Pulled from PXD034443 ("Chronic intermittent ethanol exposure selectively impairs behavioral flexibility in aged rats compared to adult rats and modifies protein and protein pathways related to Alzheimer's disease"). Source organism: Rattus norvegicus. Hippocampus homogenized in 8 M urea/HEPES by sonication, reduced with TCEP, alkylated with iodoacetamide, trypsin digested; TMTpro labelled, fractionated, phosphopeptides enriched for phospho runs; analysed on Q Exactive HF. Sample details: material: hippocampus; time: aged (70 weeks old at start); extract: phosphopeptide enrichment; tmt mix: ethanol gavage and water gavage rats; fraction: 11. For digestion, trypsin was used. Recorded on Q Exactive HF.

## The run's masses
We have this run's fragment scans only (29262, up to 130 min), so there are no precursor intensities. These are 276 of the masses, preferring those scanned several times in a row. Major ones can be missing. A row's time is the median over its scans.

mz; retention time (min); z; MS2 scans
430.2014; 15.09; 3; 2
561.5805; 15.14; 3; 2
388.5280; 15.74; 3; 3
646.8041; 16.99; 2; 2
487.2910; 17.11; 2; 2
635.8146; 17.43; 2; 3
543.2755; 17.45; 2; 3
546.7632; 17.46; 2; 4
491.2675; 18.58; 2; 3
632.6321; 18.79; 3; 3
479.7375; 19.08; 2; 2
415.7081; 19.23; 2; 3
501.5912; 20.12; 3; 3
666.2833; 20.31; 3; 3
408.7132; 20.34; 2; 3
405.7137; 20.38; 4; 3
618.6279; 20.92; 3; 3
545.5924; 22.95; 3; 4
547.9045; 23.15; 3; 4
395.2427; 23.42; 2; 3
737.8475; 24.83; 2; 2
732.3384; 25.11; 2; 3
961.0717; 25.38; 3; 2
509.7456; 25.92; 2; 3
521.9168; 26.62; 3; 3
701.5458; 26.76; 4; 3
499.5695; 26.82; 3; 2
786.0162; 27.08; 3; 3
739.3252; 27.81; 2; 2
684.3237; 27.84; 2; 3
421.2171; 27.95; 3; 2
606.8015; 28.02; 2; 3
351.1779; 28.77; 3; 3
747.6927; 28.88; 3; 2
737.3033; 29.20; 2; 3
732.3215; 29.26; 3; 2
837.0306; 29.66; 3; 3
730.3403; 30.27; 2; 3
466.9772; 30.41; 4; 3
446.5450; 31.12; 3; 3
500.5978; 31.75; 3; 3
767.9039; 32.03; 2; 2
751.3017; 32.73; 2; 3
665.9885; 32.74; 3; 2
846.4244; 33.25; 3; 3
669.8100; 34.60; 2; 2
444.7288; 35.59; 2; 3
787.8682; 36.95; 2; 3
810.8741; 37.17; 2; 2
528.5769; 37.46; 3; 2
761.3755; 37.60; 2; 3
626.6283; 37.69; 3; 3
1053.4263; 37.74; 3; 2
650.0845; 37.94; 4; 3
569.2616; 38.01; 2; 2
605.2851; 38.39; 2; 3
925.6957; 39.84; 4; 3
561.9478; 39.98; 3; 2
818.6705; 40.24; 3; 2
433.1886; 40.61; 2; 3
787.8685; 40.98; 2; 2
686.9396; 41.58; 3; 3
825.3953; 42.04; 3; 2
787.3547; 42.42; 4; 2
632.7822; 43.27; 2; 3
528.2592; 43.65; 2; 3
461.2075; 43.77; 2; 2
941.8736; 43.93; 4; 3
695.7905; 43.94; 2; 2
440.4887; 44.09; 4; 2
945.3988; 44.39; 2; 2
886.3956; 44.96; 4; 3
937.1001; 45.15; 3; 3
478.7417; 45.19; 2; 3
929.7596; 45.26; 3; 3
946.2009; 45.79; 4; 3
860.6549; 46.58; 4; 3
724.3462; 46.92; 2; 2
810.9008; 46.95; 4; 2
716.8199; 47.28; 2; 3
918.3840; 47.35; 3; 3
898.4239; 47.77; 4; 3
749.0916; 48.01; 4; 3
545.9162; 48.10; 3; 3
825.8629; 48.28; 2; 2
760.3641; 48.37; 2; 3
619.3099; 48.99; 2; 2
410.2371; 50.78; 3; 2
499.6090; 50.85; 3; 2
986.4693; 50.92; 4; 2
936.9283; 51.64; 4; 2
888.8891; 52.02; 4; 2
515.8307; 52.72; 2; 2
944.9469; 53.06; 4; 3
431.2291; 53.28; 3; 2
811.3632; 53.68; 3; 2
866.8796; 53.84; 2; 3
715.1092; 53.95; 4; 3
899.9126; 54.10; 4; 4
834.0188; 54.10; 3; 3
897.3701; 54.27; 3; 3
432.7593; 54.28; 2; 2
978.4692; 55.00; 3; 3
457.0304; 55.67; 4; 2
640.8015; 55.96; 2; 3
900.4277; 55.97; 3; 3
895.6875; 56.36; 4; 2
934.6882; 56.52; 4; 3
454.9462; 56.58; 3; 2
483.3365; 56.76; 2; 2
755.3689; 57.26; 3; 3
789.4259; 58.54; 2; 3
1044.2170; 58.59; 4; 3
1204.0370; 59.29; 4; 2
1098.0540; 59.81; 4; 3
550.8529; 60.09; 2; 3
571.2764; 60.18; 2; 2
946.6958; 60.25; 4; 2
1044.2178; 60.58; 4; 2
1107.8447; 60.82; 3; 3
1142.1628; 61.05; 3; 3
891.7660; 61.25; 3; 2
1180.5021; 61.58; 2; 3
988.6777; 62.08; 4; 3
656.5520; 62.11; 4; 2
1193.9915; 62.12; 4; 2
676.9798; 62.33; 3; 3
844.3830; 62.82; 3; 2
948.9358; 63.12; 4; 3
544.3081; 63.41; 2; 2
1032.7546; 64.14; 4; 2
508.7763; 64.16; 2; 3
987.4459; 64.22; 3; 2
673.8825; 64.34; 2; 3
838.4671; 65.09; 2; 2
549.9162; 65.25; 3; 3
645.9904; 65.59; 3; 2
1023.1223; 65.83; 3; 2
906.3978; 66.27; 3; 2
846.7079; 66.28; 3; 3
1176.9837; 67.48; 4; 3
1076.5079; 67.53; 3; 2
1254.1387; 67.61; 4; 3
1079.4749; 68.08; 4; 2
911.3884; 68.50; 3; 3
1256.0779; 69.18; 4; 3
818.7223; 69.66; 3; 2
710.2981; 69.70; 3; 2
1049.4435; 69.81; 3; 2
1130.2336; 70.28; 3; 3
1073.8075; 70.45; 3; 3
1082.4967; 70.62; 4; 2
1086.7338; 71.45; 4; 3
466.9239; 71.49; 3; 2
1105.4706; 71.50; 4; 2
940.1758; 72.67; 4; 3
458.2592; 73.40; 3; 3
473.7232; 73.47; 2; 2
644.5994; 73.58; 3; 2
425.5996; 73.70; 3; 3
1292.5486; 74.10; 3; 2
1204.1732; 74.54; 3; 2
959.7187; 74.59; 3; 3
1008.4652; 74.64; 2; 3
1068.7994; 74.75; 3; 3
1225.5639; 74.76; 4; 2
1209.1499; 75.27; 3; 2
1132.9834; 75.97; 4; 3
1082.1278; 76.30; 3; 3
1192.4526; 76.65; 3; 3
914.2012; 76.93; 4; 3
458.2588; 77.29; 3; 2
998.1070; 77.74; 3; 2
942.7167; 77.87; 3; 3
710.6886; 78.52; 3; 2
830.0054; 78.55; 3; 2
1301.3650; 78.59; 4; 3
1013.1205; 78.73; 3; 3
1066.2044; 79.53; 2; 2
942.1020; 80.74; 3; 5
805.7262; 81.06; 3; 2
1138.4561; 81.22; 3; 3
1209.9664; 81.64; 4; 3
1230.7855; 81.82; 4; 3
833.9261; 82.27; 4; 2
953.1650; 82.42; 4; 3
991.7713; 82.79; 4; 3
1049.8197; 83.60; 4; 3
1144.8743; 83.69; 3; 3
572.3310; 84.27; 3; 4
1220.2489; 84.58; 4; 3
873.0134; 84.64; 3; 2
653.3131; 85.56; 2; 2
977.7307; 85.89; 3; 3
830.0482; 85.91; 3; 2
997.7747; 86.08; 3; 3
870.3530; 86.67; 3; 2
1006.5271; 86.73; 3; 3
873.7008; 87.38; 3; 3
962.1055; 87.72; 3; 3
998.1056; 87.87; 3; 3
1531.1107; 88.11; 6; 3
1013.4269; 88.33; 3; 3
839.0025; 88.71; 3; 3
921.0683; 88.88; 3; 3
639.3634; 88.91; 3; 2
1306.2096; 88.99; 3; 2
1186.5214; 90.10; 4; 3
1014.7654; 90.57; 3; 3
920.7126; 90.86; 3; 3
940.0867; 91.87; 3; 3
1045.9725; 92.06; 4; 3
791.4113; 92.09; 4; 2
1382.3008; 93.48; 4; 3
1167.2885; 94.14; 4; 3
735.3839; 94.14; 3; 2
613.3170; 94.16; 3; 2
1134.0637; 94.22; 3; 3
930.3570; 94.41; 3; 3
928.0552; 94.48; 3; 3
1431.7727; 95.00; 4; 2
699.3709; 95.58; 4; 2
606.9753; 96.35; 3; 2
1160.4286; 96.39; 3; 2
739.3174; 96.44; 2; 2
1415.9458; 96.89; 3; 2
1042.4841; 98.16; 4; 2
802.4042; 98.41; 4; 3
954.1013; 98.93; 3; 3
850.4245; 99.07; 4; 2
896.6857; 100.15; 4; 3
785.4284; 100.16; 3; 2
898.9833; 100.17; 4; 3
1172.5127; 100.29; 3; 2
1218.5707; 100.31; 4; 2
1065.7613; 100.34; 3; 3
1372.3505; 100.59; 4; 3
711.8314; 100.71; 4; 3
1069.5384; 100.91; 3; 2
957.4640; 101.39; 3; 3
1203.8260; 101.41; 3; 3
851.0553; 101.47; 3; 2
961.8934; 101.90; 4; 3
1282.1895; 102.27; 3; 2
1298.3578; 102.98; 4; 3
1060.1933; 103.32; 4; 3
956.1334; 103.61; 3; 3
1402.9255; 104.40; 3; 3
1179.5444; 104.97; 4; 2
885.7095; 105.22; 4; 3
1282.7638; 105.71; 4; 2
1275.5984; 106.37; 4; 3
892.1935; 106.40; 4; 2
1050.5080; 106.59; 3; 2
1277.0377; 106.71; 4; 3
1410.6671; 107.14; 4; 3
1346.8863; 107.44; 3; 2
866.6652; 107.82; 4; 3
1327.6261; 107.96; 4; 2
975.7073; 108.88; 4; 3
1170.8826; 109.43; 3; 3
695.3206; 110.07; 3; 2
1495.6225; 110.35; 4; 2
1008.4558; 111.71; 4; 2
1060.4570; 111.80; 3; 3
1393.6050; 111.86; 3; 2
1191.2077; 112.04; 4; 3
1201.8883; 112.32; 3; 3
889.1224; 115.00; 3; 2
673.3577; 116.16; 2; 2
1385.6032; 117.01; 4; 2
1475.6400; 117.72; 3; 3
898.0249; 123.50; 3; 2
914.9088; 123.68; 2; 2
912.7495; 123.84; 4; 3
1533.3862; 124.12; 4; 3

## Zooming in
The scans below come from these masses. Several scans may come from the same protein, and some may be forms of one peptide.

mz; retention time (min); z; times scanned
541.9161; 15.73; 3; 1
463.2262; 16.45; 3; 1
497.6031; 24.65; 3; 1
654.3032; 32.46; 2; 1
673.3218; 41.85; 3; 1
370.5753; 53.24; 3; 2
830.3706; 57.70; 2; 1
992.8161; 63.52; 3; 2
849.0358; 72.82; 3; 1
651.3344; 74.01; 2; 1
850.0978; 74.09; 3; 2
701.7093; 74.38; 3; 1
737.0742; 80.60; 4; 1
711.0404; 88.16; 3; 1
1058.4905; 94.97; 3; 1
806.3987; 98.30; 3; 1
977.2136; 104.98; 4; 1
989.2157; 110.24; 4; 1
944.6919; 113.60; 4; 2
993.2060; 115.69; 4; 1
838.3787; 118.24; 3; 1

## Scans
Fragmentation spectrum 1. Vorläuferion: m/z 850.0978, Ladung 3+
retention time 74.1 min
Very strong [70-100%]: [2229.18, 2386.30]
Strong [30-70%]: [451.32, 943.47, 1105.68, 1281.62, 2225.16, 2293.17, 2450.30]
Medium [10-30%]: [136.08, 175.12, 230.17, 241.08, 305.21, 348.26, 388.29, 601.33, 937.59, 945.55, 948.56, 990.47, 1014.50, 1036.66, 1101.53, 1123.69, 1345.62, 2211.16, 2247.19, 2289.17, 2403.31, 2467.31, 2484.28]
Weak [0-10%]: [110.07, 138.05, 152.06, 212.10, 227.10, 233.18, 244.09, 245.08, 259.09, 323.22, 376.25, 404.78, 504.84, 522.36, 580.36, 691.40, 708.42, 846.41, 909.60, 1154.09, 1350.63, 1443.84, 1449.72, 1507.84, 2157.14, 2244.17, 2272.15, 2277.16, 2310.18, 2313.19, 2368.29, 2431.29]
Proposed peptide: [+304.2071]-AK[+304.2071]EVS[+79.9663]PM[+15.9949]SAPNMPSIER (98%)
Protein: Voltage-dependent R-type calcium channel subunit alpha (Cacna1e, A0ABK0L5J5)
Explained peaks: 175.12: y1; 305.21: cleaved tag; 348.26: a1; 376.25: b1; 404.78: b2++; 601.33: y5; 846.41: y7; 909.60: a3; 937.59: b3; 943.47: y8; 1014.50: y9; 1036.66: b4; 1101.53: y10; 1105.68: b5-H3PO4; 1281.62: y12-CH4SO; 1345.62: y12; 1507.84: b9-H3PO4; 2310.18: b16-CH4SO

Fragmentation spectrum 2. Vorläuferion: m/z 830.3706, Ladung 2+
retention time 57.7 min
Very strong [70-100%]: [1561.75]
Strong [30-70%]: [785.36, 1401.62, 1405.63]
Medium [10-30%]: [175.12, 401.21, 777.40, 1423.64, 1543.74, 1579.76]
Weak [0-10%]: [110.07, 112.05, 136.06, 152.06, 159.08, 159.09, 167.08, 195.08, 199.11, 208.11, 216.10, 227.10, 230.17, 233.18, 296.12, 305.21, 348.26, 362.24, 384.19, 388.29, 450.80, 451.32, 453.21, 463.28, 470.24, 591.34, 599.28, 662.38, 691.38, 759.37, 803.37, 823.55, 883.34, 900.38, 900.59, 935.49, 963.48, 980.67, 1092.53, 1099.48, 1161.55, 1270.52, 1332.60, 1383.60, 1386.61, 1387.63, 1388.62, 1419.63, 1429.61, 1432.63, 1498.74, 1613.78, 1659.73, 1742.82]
Proposed peptide: [+304.2071]-GTQADWES[+79.9663]PER (99%)
Protein: Voltage-dependent R-type calcium channel subunit alpha (Cacna1e, A0ABK0L5J5)
Explained peaks: 159.09: immonium W; 175.12: y1; 305.21: cleaved tag; 362.24: b1; 384.19: y3-NH3; 401.21: y3; 463.28: b2; 470.24: y4-H3PO4; 591.34: b3; 599.28: y5-H3PO4; 662.38: b4; 777.40: b5; 785.36: y6-H3PO4; 883.34: y6; 900.38: y7-H3PO4; 935.49: a6; 963.48: b6; 1092.53: b7; 1099.48: y9-H3PO4; 1161.55: b8-H3PO4; 1387.63: b10-H3PO4; 1659.73: precursor

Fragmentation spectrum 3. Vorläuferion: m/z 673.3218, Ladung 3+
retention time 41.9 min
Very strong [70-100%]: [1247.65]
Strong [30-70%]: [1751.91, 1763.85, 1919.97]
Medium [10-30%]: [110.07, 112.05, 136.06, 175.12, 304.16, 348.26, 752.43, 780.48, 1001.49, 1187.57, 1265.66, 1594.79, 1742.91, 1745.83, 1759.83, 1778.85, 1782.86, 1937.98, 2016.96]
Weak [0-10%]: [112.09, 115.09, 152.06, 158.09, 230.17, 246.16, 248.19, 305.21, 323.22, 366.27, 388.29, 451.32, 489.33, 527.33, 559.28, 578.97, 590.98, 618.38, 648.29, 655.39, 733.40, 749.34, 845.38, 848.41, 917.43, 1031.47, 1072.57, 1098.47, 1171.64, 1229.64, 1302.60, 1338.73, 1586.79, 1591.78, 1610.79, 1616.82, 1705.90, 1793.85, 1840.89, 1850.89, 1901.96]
Proposed peptide: [+304.2071]-ALEDRNS[+79.9663]VTSQEER (99%)
Protein: Zinc finger protein 423 (Znf423, O08961)
Explained peaks: 112.09: immonium R-NH3; 158.09: y1-NH3; 175.12: y1; 304.16: y2; 305.21: cleaved tag; 348.26: a1; 489.33: b2; 618.38: b3; 648.29: y5; 733.40: b4; 749.34: y6; 848.41: y7; 917.43: y8-H3PO4; 1031.47: y9-H3PO4; 1072.57: b7-H3PO4; 1171.64: b8-H3PO4; 1187.57: y10-H3PO4; 1302.60: y11-H3PO4; 1616.82: b12-H3PO4

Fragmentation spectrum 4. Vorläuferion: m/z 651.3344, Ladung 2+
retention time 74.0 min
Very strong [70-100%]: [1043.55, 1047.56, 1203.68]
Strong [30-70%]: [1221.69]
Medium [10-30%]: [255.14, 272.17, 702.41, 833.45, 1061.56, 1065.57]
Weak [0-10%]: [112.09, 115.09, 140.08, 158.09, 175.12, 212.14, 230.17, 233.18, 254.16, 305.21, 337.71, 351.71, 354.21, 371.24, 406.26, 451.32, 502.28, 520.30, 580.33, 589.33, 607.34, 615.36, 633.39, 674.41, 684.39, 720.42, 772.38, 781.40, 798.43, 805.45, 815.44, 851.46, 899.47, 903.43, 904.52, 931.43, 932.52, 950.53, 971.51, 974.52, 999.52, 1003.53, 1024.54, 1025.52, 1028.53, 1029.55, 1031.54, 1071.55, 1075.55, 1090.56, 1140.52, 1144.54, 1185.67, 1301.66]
Proposed peptide: [+304.2071]-TNS[+79.9663]LMVPR (99%)
Protein: Voltage-dependent R-type calcium channel subunit alpha (Cacna1e, A0ABK0L5J5)
Explained peaks: 112.09: immonium R-NH3; 158.09: y1-NH3; 175.12: y1; 254.16: y2-H2O; 255.14: y2-NH3; 272.17: y2; 305.21: cleaved tag; 354.21: y3-NH3; 371.24: y3; 406.26: b1; 502.28: y4; 520.30: b2; 589.33: b3-H3PO4; 615.36: y5; 684.39: y6-H3PO4; 702.41: b4-H3PO4; 798.43: y7-H3PO4; 833.45: b5-H3PO4; 903.43: a5; 931.43: b5; 932.52: b6-H3PO4; 1301.66: precursor

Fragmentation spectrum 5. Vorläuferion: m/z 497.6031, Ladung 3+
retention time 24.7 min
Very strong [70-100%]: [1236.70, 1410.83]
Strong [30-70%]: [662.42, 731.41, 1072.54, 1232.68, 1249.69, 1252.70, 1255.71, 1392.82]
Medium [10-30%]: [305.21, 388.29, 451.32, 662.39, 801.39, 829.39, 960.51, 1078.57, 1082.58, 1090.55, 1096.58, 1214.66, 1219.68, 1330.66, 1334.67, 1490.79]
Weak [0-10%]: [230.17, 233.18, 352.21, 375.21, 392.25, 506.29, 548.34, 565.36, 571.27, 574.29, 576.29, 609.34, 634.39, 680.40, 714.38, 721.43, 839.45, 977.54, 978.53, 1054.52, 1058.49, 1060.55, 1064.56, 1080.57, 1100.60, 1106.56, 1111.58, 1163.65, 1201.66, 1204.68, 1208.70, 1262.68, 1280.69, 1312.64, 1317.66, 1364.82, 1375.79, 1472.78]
Proposed peptide: [+304.2071]-SNRS[+79.9663]PNK[+304.2071] (90%)
Protein: Nucleolar RNA helicase 2 (Ddx21, Q3B8Q1)
Explained peaks: 305.21: cleaved tag; 392.25: b1; 451.32: y1; 506.29: b2; 548.34: y2-NH3; 565.36: y2; 634.39: a3; 662.39: b3; 662.42: y3; 731.41: b4-H3PO4; 801.39: a4; 829.39: b4; 1490.79: precursor

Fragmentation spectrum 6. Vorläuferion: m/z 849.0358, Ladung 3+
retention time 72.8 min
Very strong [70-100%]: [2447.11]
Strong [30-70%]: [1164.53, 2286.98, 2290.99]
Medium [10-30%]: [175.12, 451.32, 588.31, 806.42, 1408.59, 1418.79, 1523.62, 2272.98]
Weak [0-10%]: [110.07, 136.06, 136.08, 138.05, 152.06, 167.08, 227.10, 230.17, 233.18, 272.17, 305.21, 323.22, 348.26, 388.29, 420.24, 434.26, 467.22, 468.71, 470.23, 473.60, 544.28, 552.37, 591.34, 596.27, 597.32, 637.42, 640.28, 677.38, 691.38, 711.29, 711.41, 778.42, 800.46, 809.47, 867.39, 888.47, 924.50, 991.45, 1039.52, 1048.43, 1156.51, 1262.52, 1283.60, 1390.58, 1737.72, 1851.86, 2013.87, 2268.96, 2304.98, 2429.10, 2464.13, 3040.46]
Proposed peptide: [+304.2071]-EYIVDDEDVES[+79.9663]RDEYER (99%)
Protein: Regulating synaptic membrane exocytosis protein 2 (Rims2, Q9JIS1)
Explained peaks: 136.08: immonium Y; 175.12: y1; 305.21: cleaved tag; 434.26: b1; 467.22: y3; 468.71: y7-H3PO4++; 596.27: y4; 597.32: b2; 640.28: y10-H3PO4++; 711.29: y5; 809.47: b4; 867.39: y6; 924.50: b5; 1039.52: b6; 1164.53: y9-H3PO4; 1283.60: b8; 1408.59: y11-H3PO4; 1523.62: y12-H3PO4; 1737.72: y14-H3PO4; 1851.86: b13-H3PO4; 2013.87: y16-H3PO4

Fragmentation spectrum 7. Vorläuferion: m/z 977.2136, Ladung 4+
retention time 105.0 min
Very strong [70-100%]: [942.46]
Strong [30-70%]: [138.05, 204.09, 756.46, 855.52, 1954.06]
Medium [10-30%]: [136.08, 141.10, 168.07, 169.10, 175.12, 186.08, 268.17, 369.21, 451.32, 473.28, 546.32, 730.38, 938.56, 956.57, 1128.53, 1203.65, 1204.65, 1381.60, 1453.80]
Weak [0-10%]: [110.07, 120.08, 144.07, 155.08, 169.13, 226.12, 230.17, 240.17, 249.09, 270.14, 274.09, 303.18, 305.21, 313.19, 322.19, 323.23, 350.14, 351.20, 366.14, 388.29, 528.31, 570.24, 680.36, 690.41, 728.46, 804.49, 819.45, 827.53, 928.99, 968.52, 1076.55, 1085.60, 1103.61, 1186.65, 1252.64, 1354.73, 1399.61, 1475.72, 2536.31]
Proposed peptide: [+304.2071]-GPSPLVTM[+15.9949]T[+79.9663]PAVPAVTPVDEESSDGEPDQEAVQR (30%); [+304.2071]-GPSPLVTM[+15.9949]TPAVPAVTPVDEES[+79.9663]SDGEPDQEAVQR (25%); [+304.2071]-GPSPLVTM[+15.9949]TPAVPAVTPVDEESS[+79.9663]DGEPDQEAVQR (20%); [+304.2071]-GPSPLVTM[+15.9949]TPAVPAVT[+79.9663]PVDEESSDGEPDQEAVQR (10%)
Localization is not certain.
Protein: Serine/threonine-protein kinase SIK3 (Sik3, M0RD40)
Explained peaks, taking the likeliest candidate: 141.10: internal PA-CO; 169.10: internal PA; 175.12: y1; 249.09: internal TM[+15.9949]; 268.17: internal PAV; 303.18: y2; 305.21: cleaved tag; 369.21: internal PAVT; 473.28: y4; 528.31: b3-H2O; 546.32: b3; 570.24: internal PVDEE; 728.46: a5; 730.38: y6; 756.46: b5; 827.53: a6; 855.52: b6; 938.56: b7-H2O; 942.46: y8; 956.57: b7; 1085.60: b8-H2O; 1103.61: b8; 1128.53: y10; 1186.65: b9-H3PO4; 1354.73: b11-H3PO4; 1399.61: y13-H2O; 1453.80: b12-H3PO4

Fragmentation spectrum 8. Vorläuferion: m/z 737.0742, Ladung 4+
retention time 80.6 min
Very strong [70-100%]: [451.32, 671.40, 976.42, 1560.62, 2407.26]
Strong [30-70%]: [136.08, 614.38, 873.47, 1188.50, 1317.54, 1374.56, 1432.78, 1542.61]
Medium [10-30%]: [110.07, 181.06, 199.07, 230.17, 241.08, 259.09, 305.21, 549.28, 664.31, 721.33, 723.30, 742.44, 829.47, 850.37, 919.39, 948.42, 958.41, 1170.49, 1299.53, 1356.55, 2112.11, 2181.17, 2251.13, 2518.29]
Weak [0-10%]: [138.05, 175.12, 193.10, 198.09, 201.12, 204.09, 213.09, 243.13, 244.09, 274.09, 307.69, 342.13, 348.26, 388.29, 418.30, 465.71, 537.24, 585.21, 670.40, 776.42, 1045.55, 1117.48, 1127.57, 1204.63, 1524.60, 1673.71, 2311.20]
Proposed peptide: [+304.2071]-DEDGES[+79.9663]GPDEGADLEESSAGYK[+304.2071] (99%)
Protein: Histone deacetylase (Hdac5, A0A8I6G4R8)
Explained peaks: 136.08: immonium Y; 213.09: internal PD; 241.08: internal EE-H2O; 243.13: internal LE; 244.09: internal GAD; 259.09: internal EE; 305.21: cleaved tag; 307.69: y2++; 342.13: internal PDE; 451.32: y1; 549.28: b2; 585.21: internal PDEGAD; 614.38: y2; 664.31: b3; 671.40: y3; 721.33: b4; 742.44: y4; 829.47: y5; 850.37: b5; 919.39: b6-H3PO4; 976.42: b7-H3PO4; 1045.55: y7; 1188.50: b9-H3PO4; 1317.54: b10-H3PO4; 1374.56: b11-H3PO4; 1560.62: b13-H3PO4; 1673.71: b14-H3PO4

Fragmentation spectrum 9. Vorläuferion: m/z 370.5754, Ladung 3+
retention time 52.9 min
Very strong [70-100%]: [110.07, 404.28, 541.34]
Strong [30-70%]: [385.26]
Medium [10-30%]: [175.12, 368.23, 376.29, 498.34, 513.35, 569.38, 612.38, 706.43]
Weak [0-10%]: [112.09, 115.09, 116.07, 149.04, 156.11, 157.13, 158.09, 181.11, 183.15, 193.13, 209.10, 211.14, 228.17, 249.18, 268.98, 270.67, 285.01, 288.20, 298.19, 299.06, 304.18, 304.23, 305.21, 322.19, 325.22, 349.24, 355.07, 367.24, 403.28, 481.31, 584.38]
Proposed peptide: [+304.2071]-VHAIPLR (99%)
Protein: Guanine nucleotide-binding protein G(I)/G(S)/G(T) subunit beta-1 (Gnb1, P54311) (or a close relative)
Explained peaks: 110.07: immonium H; 112.09: immonium R-NH3; 158.09: y1-NH3; 175.12: y1; 181.11: internal HA-CO; 183.15: internal IP-CO; 193.13: y3++; 209.10: internal HA; 211.14: internal IP; 288.20: y2; 305.21: cleaved tag; 322.19: internal HAI; 367.24: y3-H2O; 368.23: y3-NH3; 376.29: a1; 385.26: y3; 404.28: b1; 481.31: y4-NH3; 498.34: y4; 513.35: a2; 541.34: b2; 569.38: y5; 584.38: a3; 612.38: b3; 706.43: y6

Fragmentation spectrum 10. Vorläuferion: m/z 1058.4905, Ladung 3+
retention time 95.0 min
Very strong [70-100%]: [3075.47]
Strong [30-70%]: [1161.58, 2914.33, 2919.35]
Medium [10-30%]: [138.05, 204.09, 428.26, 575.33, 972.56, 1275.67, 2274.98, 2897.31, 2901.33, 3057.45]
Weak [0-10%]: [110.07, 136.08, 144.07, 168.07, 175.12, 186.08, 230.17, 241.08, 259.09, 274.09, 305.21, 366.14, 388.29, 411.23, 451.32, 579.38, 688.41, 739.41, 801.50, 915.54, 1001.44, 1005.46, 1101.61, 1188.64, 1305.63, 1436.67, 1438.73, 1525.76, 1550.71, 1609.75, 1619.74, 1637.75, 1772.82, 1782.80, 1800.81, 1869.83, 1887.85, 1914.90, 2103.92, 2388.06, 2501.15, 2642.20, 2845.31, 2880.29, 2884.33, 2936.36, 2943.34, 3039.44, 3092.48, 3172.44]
Proposed peptide: [+304.2071]-QASRES[+79.9663]TDGSMNSYSSEGNLIFPGVR (45%); [+304.2071]-QAS[+79.9663]RESTDGSMNSYSSEGNLIFPGVR (35%); [+304.2071]-QASREST[+79.9663]DGSMNSYSSEGNLIFPGVR (15%)
Localization is not certain.
Protein: Regulating synaptic membrane exocytosis protein 2 (Rims2, Q9JIS1)
Explained peaks, taking the likeliest candidate: 136.08: immonium Y; 175.12: y1; 305.21: cleaved tag; 411.23: y4-NH3; 428.26: y4; 575.33: y5; 688.41: y6; 801.50: y7; 915.54: y8; 972.56: y9; 1101.61: y10; 1161.58: b8-H3PO4; 1188.64: y11; 1275.67: y12; 1305.63: b10-H3PO4; 1436.67: b11-H3PO4; 1438.73: y13; 1525.76: y14; 1550.71: b12-H3PO4; 1637.75: b13-H3PO4; 1800.81: b14-H3PO4; 1887.85: b15-H3PO4; 1914.90: y18; 2103.92: b17-H3PO4; 2274.98: b19-H3PO4; 2388.06: b20-H3PO4; 2501.15: b21-H3PO4

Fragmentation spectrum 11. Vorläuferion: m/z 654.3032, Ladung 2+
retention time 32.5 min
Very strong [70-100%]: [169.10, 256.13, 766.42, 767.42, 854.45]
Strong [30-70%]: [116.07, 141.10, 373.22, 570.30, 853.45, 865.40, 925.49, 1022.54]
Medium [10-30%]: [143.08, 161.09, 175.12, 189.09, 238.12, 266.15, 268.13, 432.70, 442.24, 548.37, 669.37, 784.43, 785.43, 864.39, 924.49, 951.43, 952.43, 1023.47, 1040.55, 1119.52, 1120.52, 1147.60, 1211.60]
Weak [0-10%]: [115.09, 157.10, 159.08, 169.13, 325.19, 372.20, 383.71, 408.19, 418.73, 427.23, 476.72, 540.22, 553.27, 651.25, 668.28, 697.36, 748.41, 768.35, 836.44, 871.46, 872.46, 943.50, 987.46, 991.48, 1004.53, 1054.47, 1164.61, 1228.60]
Proposed peptide: unassigned

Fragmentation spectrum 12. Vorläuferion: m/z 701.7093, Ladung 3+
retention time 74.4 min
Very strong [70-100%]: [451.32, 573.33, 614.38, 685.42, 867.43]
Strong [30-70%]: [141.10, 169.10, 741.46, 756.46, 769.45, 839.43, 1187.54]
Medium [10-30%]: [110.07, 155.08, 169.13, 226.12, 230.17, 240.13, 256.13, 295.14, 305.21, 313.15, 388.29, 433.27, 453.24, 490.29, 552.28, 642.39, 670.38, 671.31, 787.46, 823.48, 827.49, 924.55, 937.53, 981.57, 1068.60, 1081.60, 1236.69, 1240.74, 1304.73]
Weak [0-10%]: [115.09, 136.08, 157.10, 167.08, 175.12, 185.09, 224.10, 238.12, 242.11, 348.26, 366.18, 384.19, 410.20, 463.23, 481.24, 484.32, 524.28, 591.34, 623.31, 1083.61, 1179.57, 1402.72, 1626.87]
Proposed peptide: [+304.2071]-QGT[+79.9663]PVPASGPAAAYK[+304.2071] (99%)
Protein: Voltage-dependent R-type calcium channel subunit alpha (Cacna1e, A0ABK0L5J5)
Explained peaks: 136.08: immonium Y; 141.10: internal PA-CO; 155.08: internal GP; 169.10: internal PA; 224.10: internal SGP-H2O; 226.12: internal GPA; 238.12: internal PAS-H2O; 240.13: internal PAA; 242.11: internal SGP; 256.13: internal PAS; 305.21: cleaved tag; 313.15: internal PASG; 410.20: internal PASGP; 433.27: b1; 451.32: y1; 481.24: internal PASGPA; 490.29: b2; 573.33: b3-H3PO4; 614.38: y2; 670.38: b4-H3PO4; 671.31: b3; 685.42: y3; 756.46: y4; 769.45: b5-H3PO4; 827.49: y5; 839.43: a5; 867.43: b5; 924.55: y6; 937.53: b7-H3PO4; 981.57: y7; 1068.60: y8; 1081.60: b9-H3PO4; 1179.57: b9; 1236.69: y10

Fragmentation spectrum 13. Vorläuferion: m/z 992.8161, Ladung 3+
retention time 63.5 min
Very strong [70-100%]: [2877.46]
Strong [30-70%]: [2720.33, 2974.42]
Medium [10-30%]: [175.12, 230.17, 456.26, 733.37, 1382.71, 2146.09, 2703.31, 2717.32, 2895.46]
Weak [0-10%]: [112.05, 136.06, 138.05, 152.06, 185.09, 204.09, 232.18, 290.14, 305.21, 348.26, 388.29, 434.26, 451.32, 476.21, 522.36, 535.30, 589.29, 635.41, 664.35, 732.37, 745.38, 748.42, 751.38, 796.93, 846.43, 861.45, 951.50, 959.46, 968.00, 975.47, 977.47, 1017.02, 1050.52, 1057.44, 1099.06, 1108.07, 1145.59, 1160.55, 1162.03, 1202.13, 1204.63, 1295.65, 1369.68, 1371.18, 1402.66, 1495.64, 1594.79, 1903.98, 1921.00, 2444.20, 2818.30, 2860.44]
Proposed peptide: [+304.2071]-ETESPEPT[+79.9663]EK[+304.2071]GQETGVIGEDR (70%); [+304.2071]-ETES[+79.9663]PEPTEK[+304.2071]GQETGVIGEDR (30%)
Localization is not certain.
Protein: UBL fusion protein SDE2 (Sde2, Q5BJN8)
Explained peaks, taking the likeliest candidate: 175.12: y1; 290.14: y2; 305.21: cleaved tag; 434.26: b1; 476.21: y4; 535.30: b2; 589.29: y5; 664.35: b3; 733.37: b4-H2O; 745.38: y7; 751.38: b4; 796.93: y12++; 846.43: y8; 861.45: y13++; 951.50: y15-H3PO4++; 959.46: b6-H2O; 975.47: y9; 977.47: b6; 1017.02: b13-H3PO4++; 1108.07: y18-H3PO4++; 1145.59: b16-H3PO4++; 1160.55: y11; 1202.13: b17-H3PO4++; 1903.98: b12-H3PO4

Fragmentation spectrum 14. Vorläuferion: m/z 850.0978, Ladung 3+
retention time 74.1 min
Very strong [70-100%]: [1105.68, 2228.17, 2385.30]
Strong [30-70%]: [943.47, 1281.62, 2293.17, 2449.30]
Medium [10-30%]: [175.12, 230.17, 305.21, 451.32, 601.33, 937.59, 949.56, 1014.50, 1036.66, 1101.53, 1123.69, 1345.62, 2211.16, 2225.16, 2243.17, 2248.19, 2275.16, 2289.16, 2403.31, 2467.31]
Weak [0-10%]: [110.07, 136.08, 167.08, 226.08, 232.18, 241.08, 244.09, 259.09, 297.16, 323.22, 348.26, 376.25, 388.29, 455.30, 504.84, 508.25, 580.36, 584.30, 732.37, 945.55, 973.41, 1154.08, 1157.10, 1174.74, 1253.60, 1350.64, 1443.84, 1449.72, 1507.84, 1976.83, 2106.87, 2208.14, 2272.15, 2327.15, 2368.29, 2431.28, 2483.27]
Same precursor as scan 1 and at about the same time. Shared peaks include that scan's b3, b4, y1, y5, y8, y9, y10 and y12.
Proposed peptide: [+304.2071]-AK[+304.2071]EVS[+79.9663]PM[+15.9949]SAPNMPSIER (98%)
Protein: Voltage-dependent R-type calcium channel subunit alpha (Cacna1e, A0ABK0L5J5)
Explained peaks: 175.12: y1; 305.21: cleaved tag; 348.26: a1; 376.25: b1; 584.30: y5-NH3; 601.33: y5; 732.37: y6; 937.59: b3; 943.47: y8; 1014.50: y9; 1036.66: b4; 1101.53: y10; 1105.68: b5-H3PO4; 1281.62: y12-CH4SO; 1345.62: y12; 1507.84: b9-H3PO4

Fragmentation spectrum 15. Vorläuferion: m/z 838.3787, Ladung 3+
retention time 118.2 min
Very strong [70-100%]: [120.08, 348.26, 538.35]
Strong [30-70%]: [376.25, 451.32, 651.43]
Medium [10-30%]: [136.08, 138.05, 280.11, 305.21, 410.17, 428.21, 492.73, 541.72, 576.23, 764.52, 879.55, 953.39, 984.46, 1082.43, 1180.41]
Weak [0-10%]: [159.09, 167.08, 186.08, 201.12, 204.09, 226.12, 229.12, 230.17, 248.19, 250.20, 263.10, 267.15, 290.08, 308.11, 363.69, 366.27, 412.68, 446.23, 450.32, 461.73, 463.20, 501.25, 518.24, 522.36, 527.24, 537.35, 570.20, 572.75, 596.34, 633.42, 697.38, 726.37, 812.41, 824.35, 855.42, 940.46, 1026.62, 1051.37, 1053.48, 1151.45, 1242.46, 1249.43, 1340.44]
Proposed peptide: [+304.2071]-APS[+79.9663]S[+79.9663]DEEC[+57.0215]FFDLLSK[+304.2071] (99%)
Protein: G-protein-signaling modulator 1 (Gpsm1, Q9R080)
Explained peaks: 120.08: immonium F; 201.12: internal LS; 229.12: internal DL; 263.10: internal FD; 280.11: internal C[+57.0215]F-CO; 290.08: internal EC[+57.0215]; 305.21: cleaved tag; 308.11: internal C[+57.0215]F; 348.26: a1; 376.25: b1; 410.17: internal FFD; 451.32: y1; 538.35: y2; 570.20: internal C[+57.0215]FFD; 633.42: y3-H2O; 651.43: y3; 764.52: y4; 824.35: b5-H3PO4; 879.55: y5; 953.39: b6-H3PO4; 1026.62: y6; 1051.37: b6; 1082.43: b7-H3PO4; 1180.41: b7; 1242.46: b8-H3PO4; 1340.44: b8

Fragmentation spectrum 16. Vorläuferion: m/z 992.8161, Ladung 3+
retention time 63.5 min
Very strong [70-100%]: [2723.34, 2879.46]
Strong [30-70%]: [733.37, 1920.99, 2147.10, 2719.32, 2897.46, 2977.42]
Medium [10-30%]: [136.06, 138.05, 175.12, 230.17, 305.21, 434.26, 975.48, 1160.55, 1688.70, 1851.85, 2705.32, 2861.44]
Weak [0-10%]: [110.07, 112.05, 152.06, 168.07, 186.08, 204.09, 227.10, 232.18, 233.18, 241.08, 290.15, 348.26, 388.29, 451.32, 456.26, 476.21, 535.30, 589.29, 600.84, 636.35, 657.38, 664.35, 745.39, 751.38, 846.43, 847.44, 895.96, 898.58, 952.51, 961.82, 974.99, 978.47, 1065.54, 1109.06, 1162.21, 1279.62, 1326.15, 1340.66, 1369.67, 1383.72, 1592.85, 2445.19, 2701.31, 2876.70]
Proposed peptide: [+304.2071]-ETES[+79.9663]PEPTEK[+304.2071]GQETGVIGEDR (65%); [+304.2071]-ETESPEPT[+79.9663]EK[+304.2071]GQETGVIGEDR (35%)
Localization is not certain.
Protein: UBL fusion protein SDE2 (Sde2, Q5BJN8)
Explained peaks, taking the likeliest candidate: 175.12: y1; 290.15: y2; 305.21: cleaved tag; 434.26: b1; 476.21: y4; 535.30: b2; 589.29: y5; 636.35: a3; 664.35: b3; 733.37: b4-H3PO4; 745.39: y7; 846.43: y8; 975.48: y9; 1160.55: y11; 1279.62: b18++; 1592.85: y12; 2445.19: y20-H3PO4

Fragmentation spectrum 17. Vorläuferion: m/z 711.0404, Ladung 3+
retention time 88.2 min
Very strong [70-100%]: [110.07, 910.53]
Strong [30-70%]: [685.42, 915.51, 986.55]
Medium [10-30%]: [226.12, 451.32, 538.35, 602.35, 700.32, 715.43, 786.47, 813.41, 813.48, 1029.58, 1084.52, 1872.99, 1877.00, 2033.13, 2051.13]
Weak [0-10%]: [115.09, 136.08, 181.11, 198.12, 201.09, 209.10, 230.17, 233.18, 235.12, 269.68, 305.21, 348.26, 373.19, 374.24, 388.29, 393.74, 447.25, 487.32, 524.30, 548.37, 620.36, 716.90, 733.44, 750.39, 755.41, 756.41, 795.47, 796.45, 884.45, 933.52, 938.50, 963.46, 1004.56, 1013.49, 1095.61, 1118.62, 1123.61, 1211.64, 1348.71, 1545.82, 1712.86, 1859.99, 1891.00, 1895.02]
Proposed peptide: [+304.2071]-S[+79.9663]LDIAEAHPQFSK[+304.2071] (99%)
Protein: BR serine/threonine kinase 2 (Brsk2, A0A8I5ZLC7)
Explained peaks: 110.07: immonium H; 181.11: internal AH-CO; 198.12: internal PQ-CO; 201.09: internal AE; 209.10: internal AH; 226.12: internal PQ; 235.12: internal HP; 269.68: y2++; 305.21: cleaved tag; 373.19: internal PQF; 447.25: y5-NH3++; 451.32: y1; 487.32: b2-H3PO4; 524.30: y6++; 538.35: y2; 602.35: b3-H3PO4; 685.42: y3; 700.32: b3; 715.43: b4-H3PO4; 786.47: b5-H3PO4; 795.47: y4-H2O; 796.45: y4-NH3; 813.41: b4; 813.48: y4; 884.45: b5; 910.53: y5; 915.51: b6-H3PO4; 986.55: b7-H3PO4; 1013.49: b6; 1029.58: y6-H2O; 1084.52: b7; 1118.62: y7; 1123.61: b8-H3PO4; 1348.71: b10-H3PO4

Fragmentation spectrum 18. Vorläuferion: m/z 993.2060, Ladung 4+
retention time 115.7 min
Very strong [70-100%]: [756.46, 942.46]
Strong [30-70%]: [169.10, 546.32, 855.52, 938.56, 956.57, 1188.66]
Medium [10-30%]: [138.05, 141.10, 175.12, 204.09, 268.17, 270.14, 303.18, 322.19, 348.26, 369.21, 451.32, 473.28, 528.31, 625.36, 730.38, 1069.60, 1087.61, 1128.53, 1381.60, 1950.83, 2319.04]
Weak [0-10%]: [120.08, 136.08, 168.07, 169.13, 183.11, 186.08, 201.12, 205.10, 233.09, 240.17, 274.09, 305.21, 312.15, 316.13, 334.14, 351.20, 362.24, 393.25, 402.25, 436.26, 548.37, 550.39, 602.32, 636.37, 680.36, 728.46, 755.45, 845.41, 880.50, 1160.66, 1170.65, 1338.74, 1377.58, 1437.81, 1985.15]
Proposed peptide: [+304.2071]-GPSPLVTMT[+79.9663]PAVPAVT[+79.9663]PVDEESSDGEPDQEAVQR (25%); [+304.2071]-GPSPLVTMTPAVPAVT[+79.9663]PVDEESS[+79.9663]DGEPDQEAVQR (20%); [+304.2071]-GPSPLVTMTPAVPAVT[+79.9663]PVDEES[+79.9663]SDGEPDQEAVQR (20%); [+304.2071]-GPSPLVTMTPAVPAVTPVDEES[+79.9663]S[+79.9663]DGEPDQEAVQR (15%)
Localization is not certain.
Protein: Serine/threonine-protein kinase SIK3 (Sik3, M0RD40), if the peptide is right
Explained peaks, taking the likeliest candidate: 141.10: internal PA-CO; 169.10: internal PA; 175.12: y1; 183.11: internal VT-H2O; 201.12: internal VT; 205.10: internal TM-CO; 233.09: internal TM; 268.17: internal PAV; 303.18: y2; 305.21: cleaved tag; 312.15: internal PVD; 362.24: b1; 402.25: y3; 436.26: internal PAVPA; 473.28: y4; 528.31: b3-H2O; 546.32: b3; 602.32: y5; 625.36: b4-H2O; 728.46: a5; 730.38: y6; 756.46: b5; 845.41: y7; 855.52: b6; 938.56: b7-H2O; 942.46: y8; 956.57: b7; 1069.60: b8-H2O; 1087.61: b8; 1128.53: y10; 1170.65: b9-H3PO4; 1338.74: b11-H3PO4; 1437.81: b12-H3PO4

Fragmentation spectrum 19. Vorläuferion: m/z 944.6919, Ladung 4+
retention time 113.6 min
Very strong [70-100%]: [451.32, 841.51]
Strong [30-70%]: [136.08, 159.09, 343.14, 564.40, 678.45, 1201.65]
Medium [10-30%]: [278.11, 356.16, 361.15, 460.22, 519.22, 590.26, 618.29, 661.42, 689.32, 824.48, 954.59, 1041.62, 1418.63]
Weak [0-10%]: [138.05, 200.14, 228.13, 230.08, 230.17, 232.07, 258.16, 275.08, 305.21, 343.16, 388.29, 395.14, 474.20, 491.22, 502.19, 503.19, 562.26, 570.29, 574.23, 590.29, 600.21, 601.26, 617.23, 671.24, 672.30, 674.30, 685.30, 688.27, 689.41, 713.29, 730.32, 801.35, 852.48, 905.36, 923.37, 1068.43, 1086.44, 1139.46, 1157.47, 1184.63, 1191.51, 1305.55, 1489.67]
Proposed peptide: SSWVMTC[+57.0215]AYAPSGNYVAC[+57.0215]GGLDNIC[+57.0215]SIYNLK[+304.2071] (90%)
Protein: Guanine nucleotide-binding protein G(I)/G(S)/G(T) subunit beta-1 (Gnb1, P54311) (or a close relative)
Explained peaks: 136.08: immonium Y; 159.09: immonium W; 200.14: internal NI-CO; 228.13: internal NI; 230.08: internal DN; 232.07: internal C[+57.0215]A; 275.08: internal C[+57.0215]GG; 278.11: internal NY; 305.21: cleaved tag; 343.14: b3-H2O; 343.16: internal LDN; 356.16: internal PSGN; 361.15: b3; 395.14: internal C[+57.0215]AY; 451.32: y1; 460.22: b4; 503.19: internal DNIC[+57.0215]; 519.22: internal PSGNY; 564.40: y2; 618.29: internal PSGNYV; 661.42: y3-NH3; 674.30: b6-H2O; 678.45: y3; 824.48: y4-NH3; 841.51: y4; 905.36: b8-H2O; 923.37: b8; 954.59: y5; 1041.62: y6; 1068.43: b9-H2O; 1086.44: b9; 1139.46: b10-H2O; 1157.47: b10; 1184.63: y7-NH3; 1201.65: y7

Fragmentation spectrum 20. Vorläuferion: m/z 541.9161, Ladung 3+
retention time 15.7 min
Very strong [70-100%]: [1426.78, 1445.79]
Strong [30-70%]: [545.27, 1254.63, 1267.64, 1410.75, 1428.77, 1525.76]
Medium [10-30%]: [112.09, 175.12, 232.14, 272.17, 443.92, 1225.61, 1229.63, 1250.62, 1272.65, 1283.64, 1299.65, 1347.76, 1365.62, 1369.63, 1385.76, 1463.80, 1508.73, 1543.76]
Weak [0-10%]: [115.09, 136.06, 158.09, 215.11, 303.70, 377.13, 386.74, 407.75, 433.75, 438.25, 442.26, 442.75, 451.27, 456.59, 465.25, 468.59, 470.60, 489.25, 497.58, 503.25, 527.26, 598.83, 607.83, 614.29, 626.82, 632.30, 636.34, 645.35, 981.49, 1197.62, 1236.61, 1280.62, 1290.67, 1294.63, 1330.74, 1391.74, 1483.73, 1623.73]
Proposed peptide: [+304.2071]-RQS[+79.9663]RS[+79.9663]PSEGR (80%)
Protein: Voltage-dependent R-type calcium channel subunit alpha (Cacna1e, A0ABK0L5J5), if the peptide is right
Explained peaks: 112.09: immonium R-NH3; 158.09: y1-NH3; 175.12: y1; 215.11: y2-NH3; 232.14: y2; 407.75: b4-H3PO4++; 527.26: y5-H2O; 545.27: y5; 614.29: y6-H3PO4; 981.49: b5-H3PO4; 1294.63: b8-H3PO4; 1623.73: precursor

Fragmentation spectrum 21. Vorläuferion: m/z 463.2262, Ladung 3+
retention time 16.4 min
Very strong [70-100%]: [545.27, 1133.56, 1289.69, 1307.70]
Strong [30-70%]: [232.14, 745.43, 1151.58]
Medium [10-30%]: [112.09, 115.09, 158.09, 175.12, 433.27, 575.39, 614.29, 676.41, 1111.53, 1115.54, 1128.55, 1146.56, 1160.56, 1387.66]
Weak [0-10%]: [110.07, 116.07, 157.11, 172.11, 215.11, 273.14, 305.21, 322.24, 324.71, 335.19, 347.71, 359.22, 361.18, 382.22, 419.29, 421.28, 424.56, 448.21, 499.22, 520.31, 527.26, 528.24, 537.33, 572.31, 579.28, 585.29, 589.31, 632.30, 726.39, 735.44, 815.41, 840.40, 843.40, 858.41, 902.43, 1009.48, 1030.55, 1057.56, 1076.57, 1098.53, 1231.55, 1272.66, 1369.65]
Proposed peptide: [+304.2071]-QSRS[+79.9663]PSEGR (99%)
Protein: Voltage-dependent R-type calcium channel subunit alpha (Cacna1e, A0ABK0L5J5)
Explained peaks: 112.09: immonium R-NH3; 157.11: y1-H2O; 158.09: y1-NH3; 175.12: y1; 215.11: y2-NH3; 232.14: y2; 273.14: y5++; 305.21: cleaved tag; 361.18: y3; 433.27: b1; 448.21: y4; 520.31: b2; 527.26: y5-H2O; 528.24: y5-NH3; 545.27: y5; 614.29: y6-H3PO4; 676.41: b3; 745.43: b4-H3PO4; 815.41: a4; 843.40: b4; 1009.48: b6-H2O; 1387.66: precursor

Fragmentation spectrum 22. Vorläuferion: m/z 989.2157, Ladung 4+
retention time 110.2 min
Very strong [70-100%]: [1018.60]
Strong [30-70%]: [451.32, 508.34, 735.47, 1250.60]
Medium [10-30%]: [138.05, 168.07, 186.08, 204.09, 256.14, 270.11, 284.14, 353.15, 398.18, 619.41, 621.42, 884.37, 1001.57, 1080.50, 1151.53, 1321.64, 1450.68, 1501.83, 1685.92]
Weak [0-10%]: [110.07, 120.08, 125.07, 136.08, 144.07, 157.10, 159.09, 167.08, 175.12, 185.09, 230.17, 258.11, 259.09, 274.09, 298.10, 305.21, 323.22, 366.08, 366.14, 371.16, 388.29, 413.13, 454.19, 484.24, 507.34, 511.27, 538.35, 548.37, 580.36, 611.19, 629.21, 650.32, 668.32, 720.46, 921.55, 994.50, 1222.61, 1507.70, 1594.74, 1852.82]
Proposed peptide: [+42.0106]-S[+79.9663]GEDSEVRPVAVAEGSSNGSSGSPSPGDTLPWNLGK[+304.2071] (98%)
Protein: Plectin (Plec, A0ABK0KYZ1)
Explained peaks: 157.10: internal SP-CO; 159.09: immonium W; 167.08: internal SP-H2O; 185.09: internal SP; 256.14: internal PW-CO; 258.11: internal AEG; 270.11: internal PGD; 284.14: internal PW; 298.10: b3-H3PO4; 305.21: cleaved tag; 371.16: internal PGDT; 398.18: internal PWN; 413.13: b4-H3PO4; 451.32: y1; 454.19: internal PSPGD; 484.24: internal PGDTL; 508.34: y2; 511.27: internal LPWN; 621.42: y3; 629.21: b6-H3PO4; 735.47: y4; 884.37: b8-H3PO4; 921.55: y5; 1001.57: y6-NH3; 1018.60: y6; 1080.50: b10-H3PO4; 1151.53: b11-H3PO4; 1250.60: b12-H3PO4; 1321.64: b13-H3PO4; 1450.68: b14-H3PO4; 1501.83: y11; 1507.70: b15-H3PO4; 1594.74: b16-H3PO4; 1685.92: y13; 1852.82: b19-H3PO4

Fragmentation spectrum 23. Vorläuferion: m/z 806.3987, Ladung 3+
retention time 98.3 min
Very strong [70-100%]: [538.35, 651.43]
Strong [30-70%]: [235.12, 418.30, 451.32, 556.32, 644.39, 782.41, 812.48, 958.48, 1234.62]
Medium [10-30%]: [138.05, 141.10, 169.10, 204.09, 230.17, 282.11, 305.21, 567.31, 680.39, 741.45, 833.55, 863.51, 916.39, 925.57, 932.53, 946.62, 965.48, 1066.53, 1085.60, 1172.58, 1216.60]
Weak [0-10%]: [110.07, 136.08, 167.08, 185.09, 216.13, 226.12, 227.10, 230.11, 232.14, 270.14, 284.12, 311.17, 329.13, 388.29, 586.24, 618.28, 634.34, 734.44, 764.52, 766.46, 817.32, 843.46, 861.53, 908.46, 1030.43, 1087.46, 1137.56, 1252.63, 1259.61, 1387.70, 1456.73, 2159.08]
Proposed peptide: [+304.2071]-LPEPALC[+57.0215]PATGGS[+79.9663]PEPGAVGR (99%)
Protein: Voltage-dependent R-type calcium channel subunit alpha (Cacna1e, A0ABK0L5J5)
Explained peaks: 226.12: internal PGA; 230.11: internal ATG; 232.14: y2; 270.14: internal PAT; 284.12: internal EPG; 305.21: cleaved tag; 329.13: internal C[+57.0215]PA; 418.30: b1; 556.32: y6; 644.39: b3; 741.45: b4; 782.41: y8; 812.48: b5; 908.46: y10-H3PO4; 925.57: b6; 965.48: y11-H3PO4; 1066.53: y12-H3PO4; 1085.60: b7; 1137.56: y13-H3PO4; 1234.62: y14-H3PO4

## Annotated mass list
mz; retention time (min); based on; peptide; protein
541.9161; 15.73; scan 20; [+304.2071]-RQS[+79.9663]RS[+79.9663]PSEGR (uncertain); Cacna1e, if the peptide is right
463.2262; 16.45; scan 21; [+304.2071]-QSRS[+79.9663]PSEGR; Cacna1e
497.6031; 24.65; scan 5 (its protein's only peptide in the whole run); [+304.2071]-SNRS[+79.9663]PNK[+304.2071]; Ddx21 (rests on one peptide)
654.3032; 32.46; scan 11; unknown; -
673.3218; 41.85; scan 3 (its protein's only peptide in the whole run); [+304.2071]-ALEDRNS[+79.9663]VTSQEER; Znf423 (rests on one peptide)
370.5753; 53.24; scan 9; [+304.2071]-VHAIPLR; Gnb1 (or a close relative)
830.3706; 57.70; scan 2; [+304.2071]-GTQADWES[+79.9663]PER; Cacna1e
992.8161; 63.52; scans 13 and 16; [+304.2071]-ETESPEPT[+79.9663]EK[+304.2071]GQETGVIGEDR (site uncertain); Sde2
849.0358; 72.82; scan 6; [+304.2071]-EYIVDDEDVES[+79.9663]RDEYER; Rims2
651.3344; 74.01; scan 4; [+304.2071]-TNS[+79.9663]LMVPR; Cacna1e
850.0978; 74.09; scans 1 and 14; [+304.2071]-AK[+304.2071]EVS[+79.9663]PM[+15.9949]SAPNMPSIER; Cacna1e
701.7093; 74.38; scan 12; [+304.2071]-QGT[+79.9663]PVPASGPAAAYK[+304.2071]; Cacna1e
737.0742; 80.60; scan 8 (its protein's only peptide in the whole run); [+304.2071]-DEDGES[+79.9663]GPDEGADLEESSAGYK[+304.2071]; Hdac5 (rests on one peptide)
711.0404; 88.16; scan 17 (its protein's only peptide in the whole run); [+304.2071]-S[+79.9663]LDIAEAHPQFSK[+304.2071]; Brsk2 (rests on one peptide)
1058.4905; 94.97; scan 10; [+304.2071]-QASRES[+79.9663]TDGSMNSYSSEGNLIFPGVR (site uncertain); Rims2
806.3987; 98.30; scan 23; [+304.2071]-LPEPALC[+57.0215]PATGGS[+79.9663]PEPGAVGR; Cacna1e
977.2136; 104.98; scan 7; [+304.2071]-GPSPLVTM[+15.9949]T[+79.9663]PAVPAVTPVDEESSDGEPDQEAVQR (site uncertain); Sik3
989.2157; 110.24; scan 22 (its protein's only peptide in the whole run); [+42.0106]-S[+79.9663]GEDSEVRPVAVAEGSSNGSSGSPSPGDTLPWNLGK[+304.2071]; Plec (rests on one peptide)
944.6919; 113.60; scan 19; SSWVMTC[+57.0215]AYAPSGNYVAC[+57.0215]GGLDNIC[+57.0215]SIYNLK[+304.2071]; Gnb1 (or a close relative)
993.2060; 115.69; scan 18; [+304.2071]-GPSPLVTMT[+79.9663]PAVPAVT[+79.9663]PVDEESSDGEPDQEAVQR (only a guess); Sik3, if the peptide is right
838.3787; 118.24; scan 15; [+304.2071]-APS[+79.9663]S[+79.9663]DEEC[+57.0215]FFDLLSK[+304.2071]; Gpsm1

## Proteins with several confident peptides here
- Scans 1, 2, 4, 12, 14, 21 and 23: 6 peptides of Voltage-dependent R-type calcium channel subunit alpha (Cacna1e, A0ABK0L5J5). These scans cover residues 14-34, 173-187, 879-895, 1113-1120, 2235-2245 and 2247-2255 of its 2442 residues. Scan 20 may belong here too.
- Scans 6 and 10: 2 peptides of Regulating synaptic membrane exocytosis protein 2 (Rims2, Q9JIS1). These scans cover residues 306-322 and 1347-1372 of its 1555 residues.
- Scans 9 and 19: 2 peptides of Guanine nucleotide-binding protein G(I)/G(S)/G(T) subunit beta-1 (Gnb1, P54311). These scans cover residues 90-127 of its 340 residues. Each could also come from a close relative.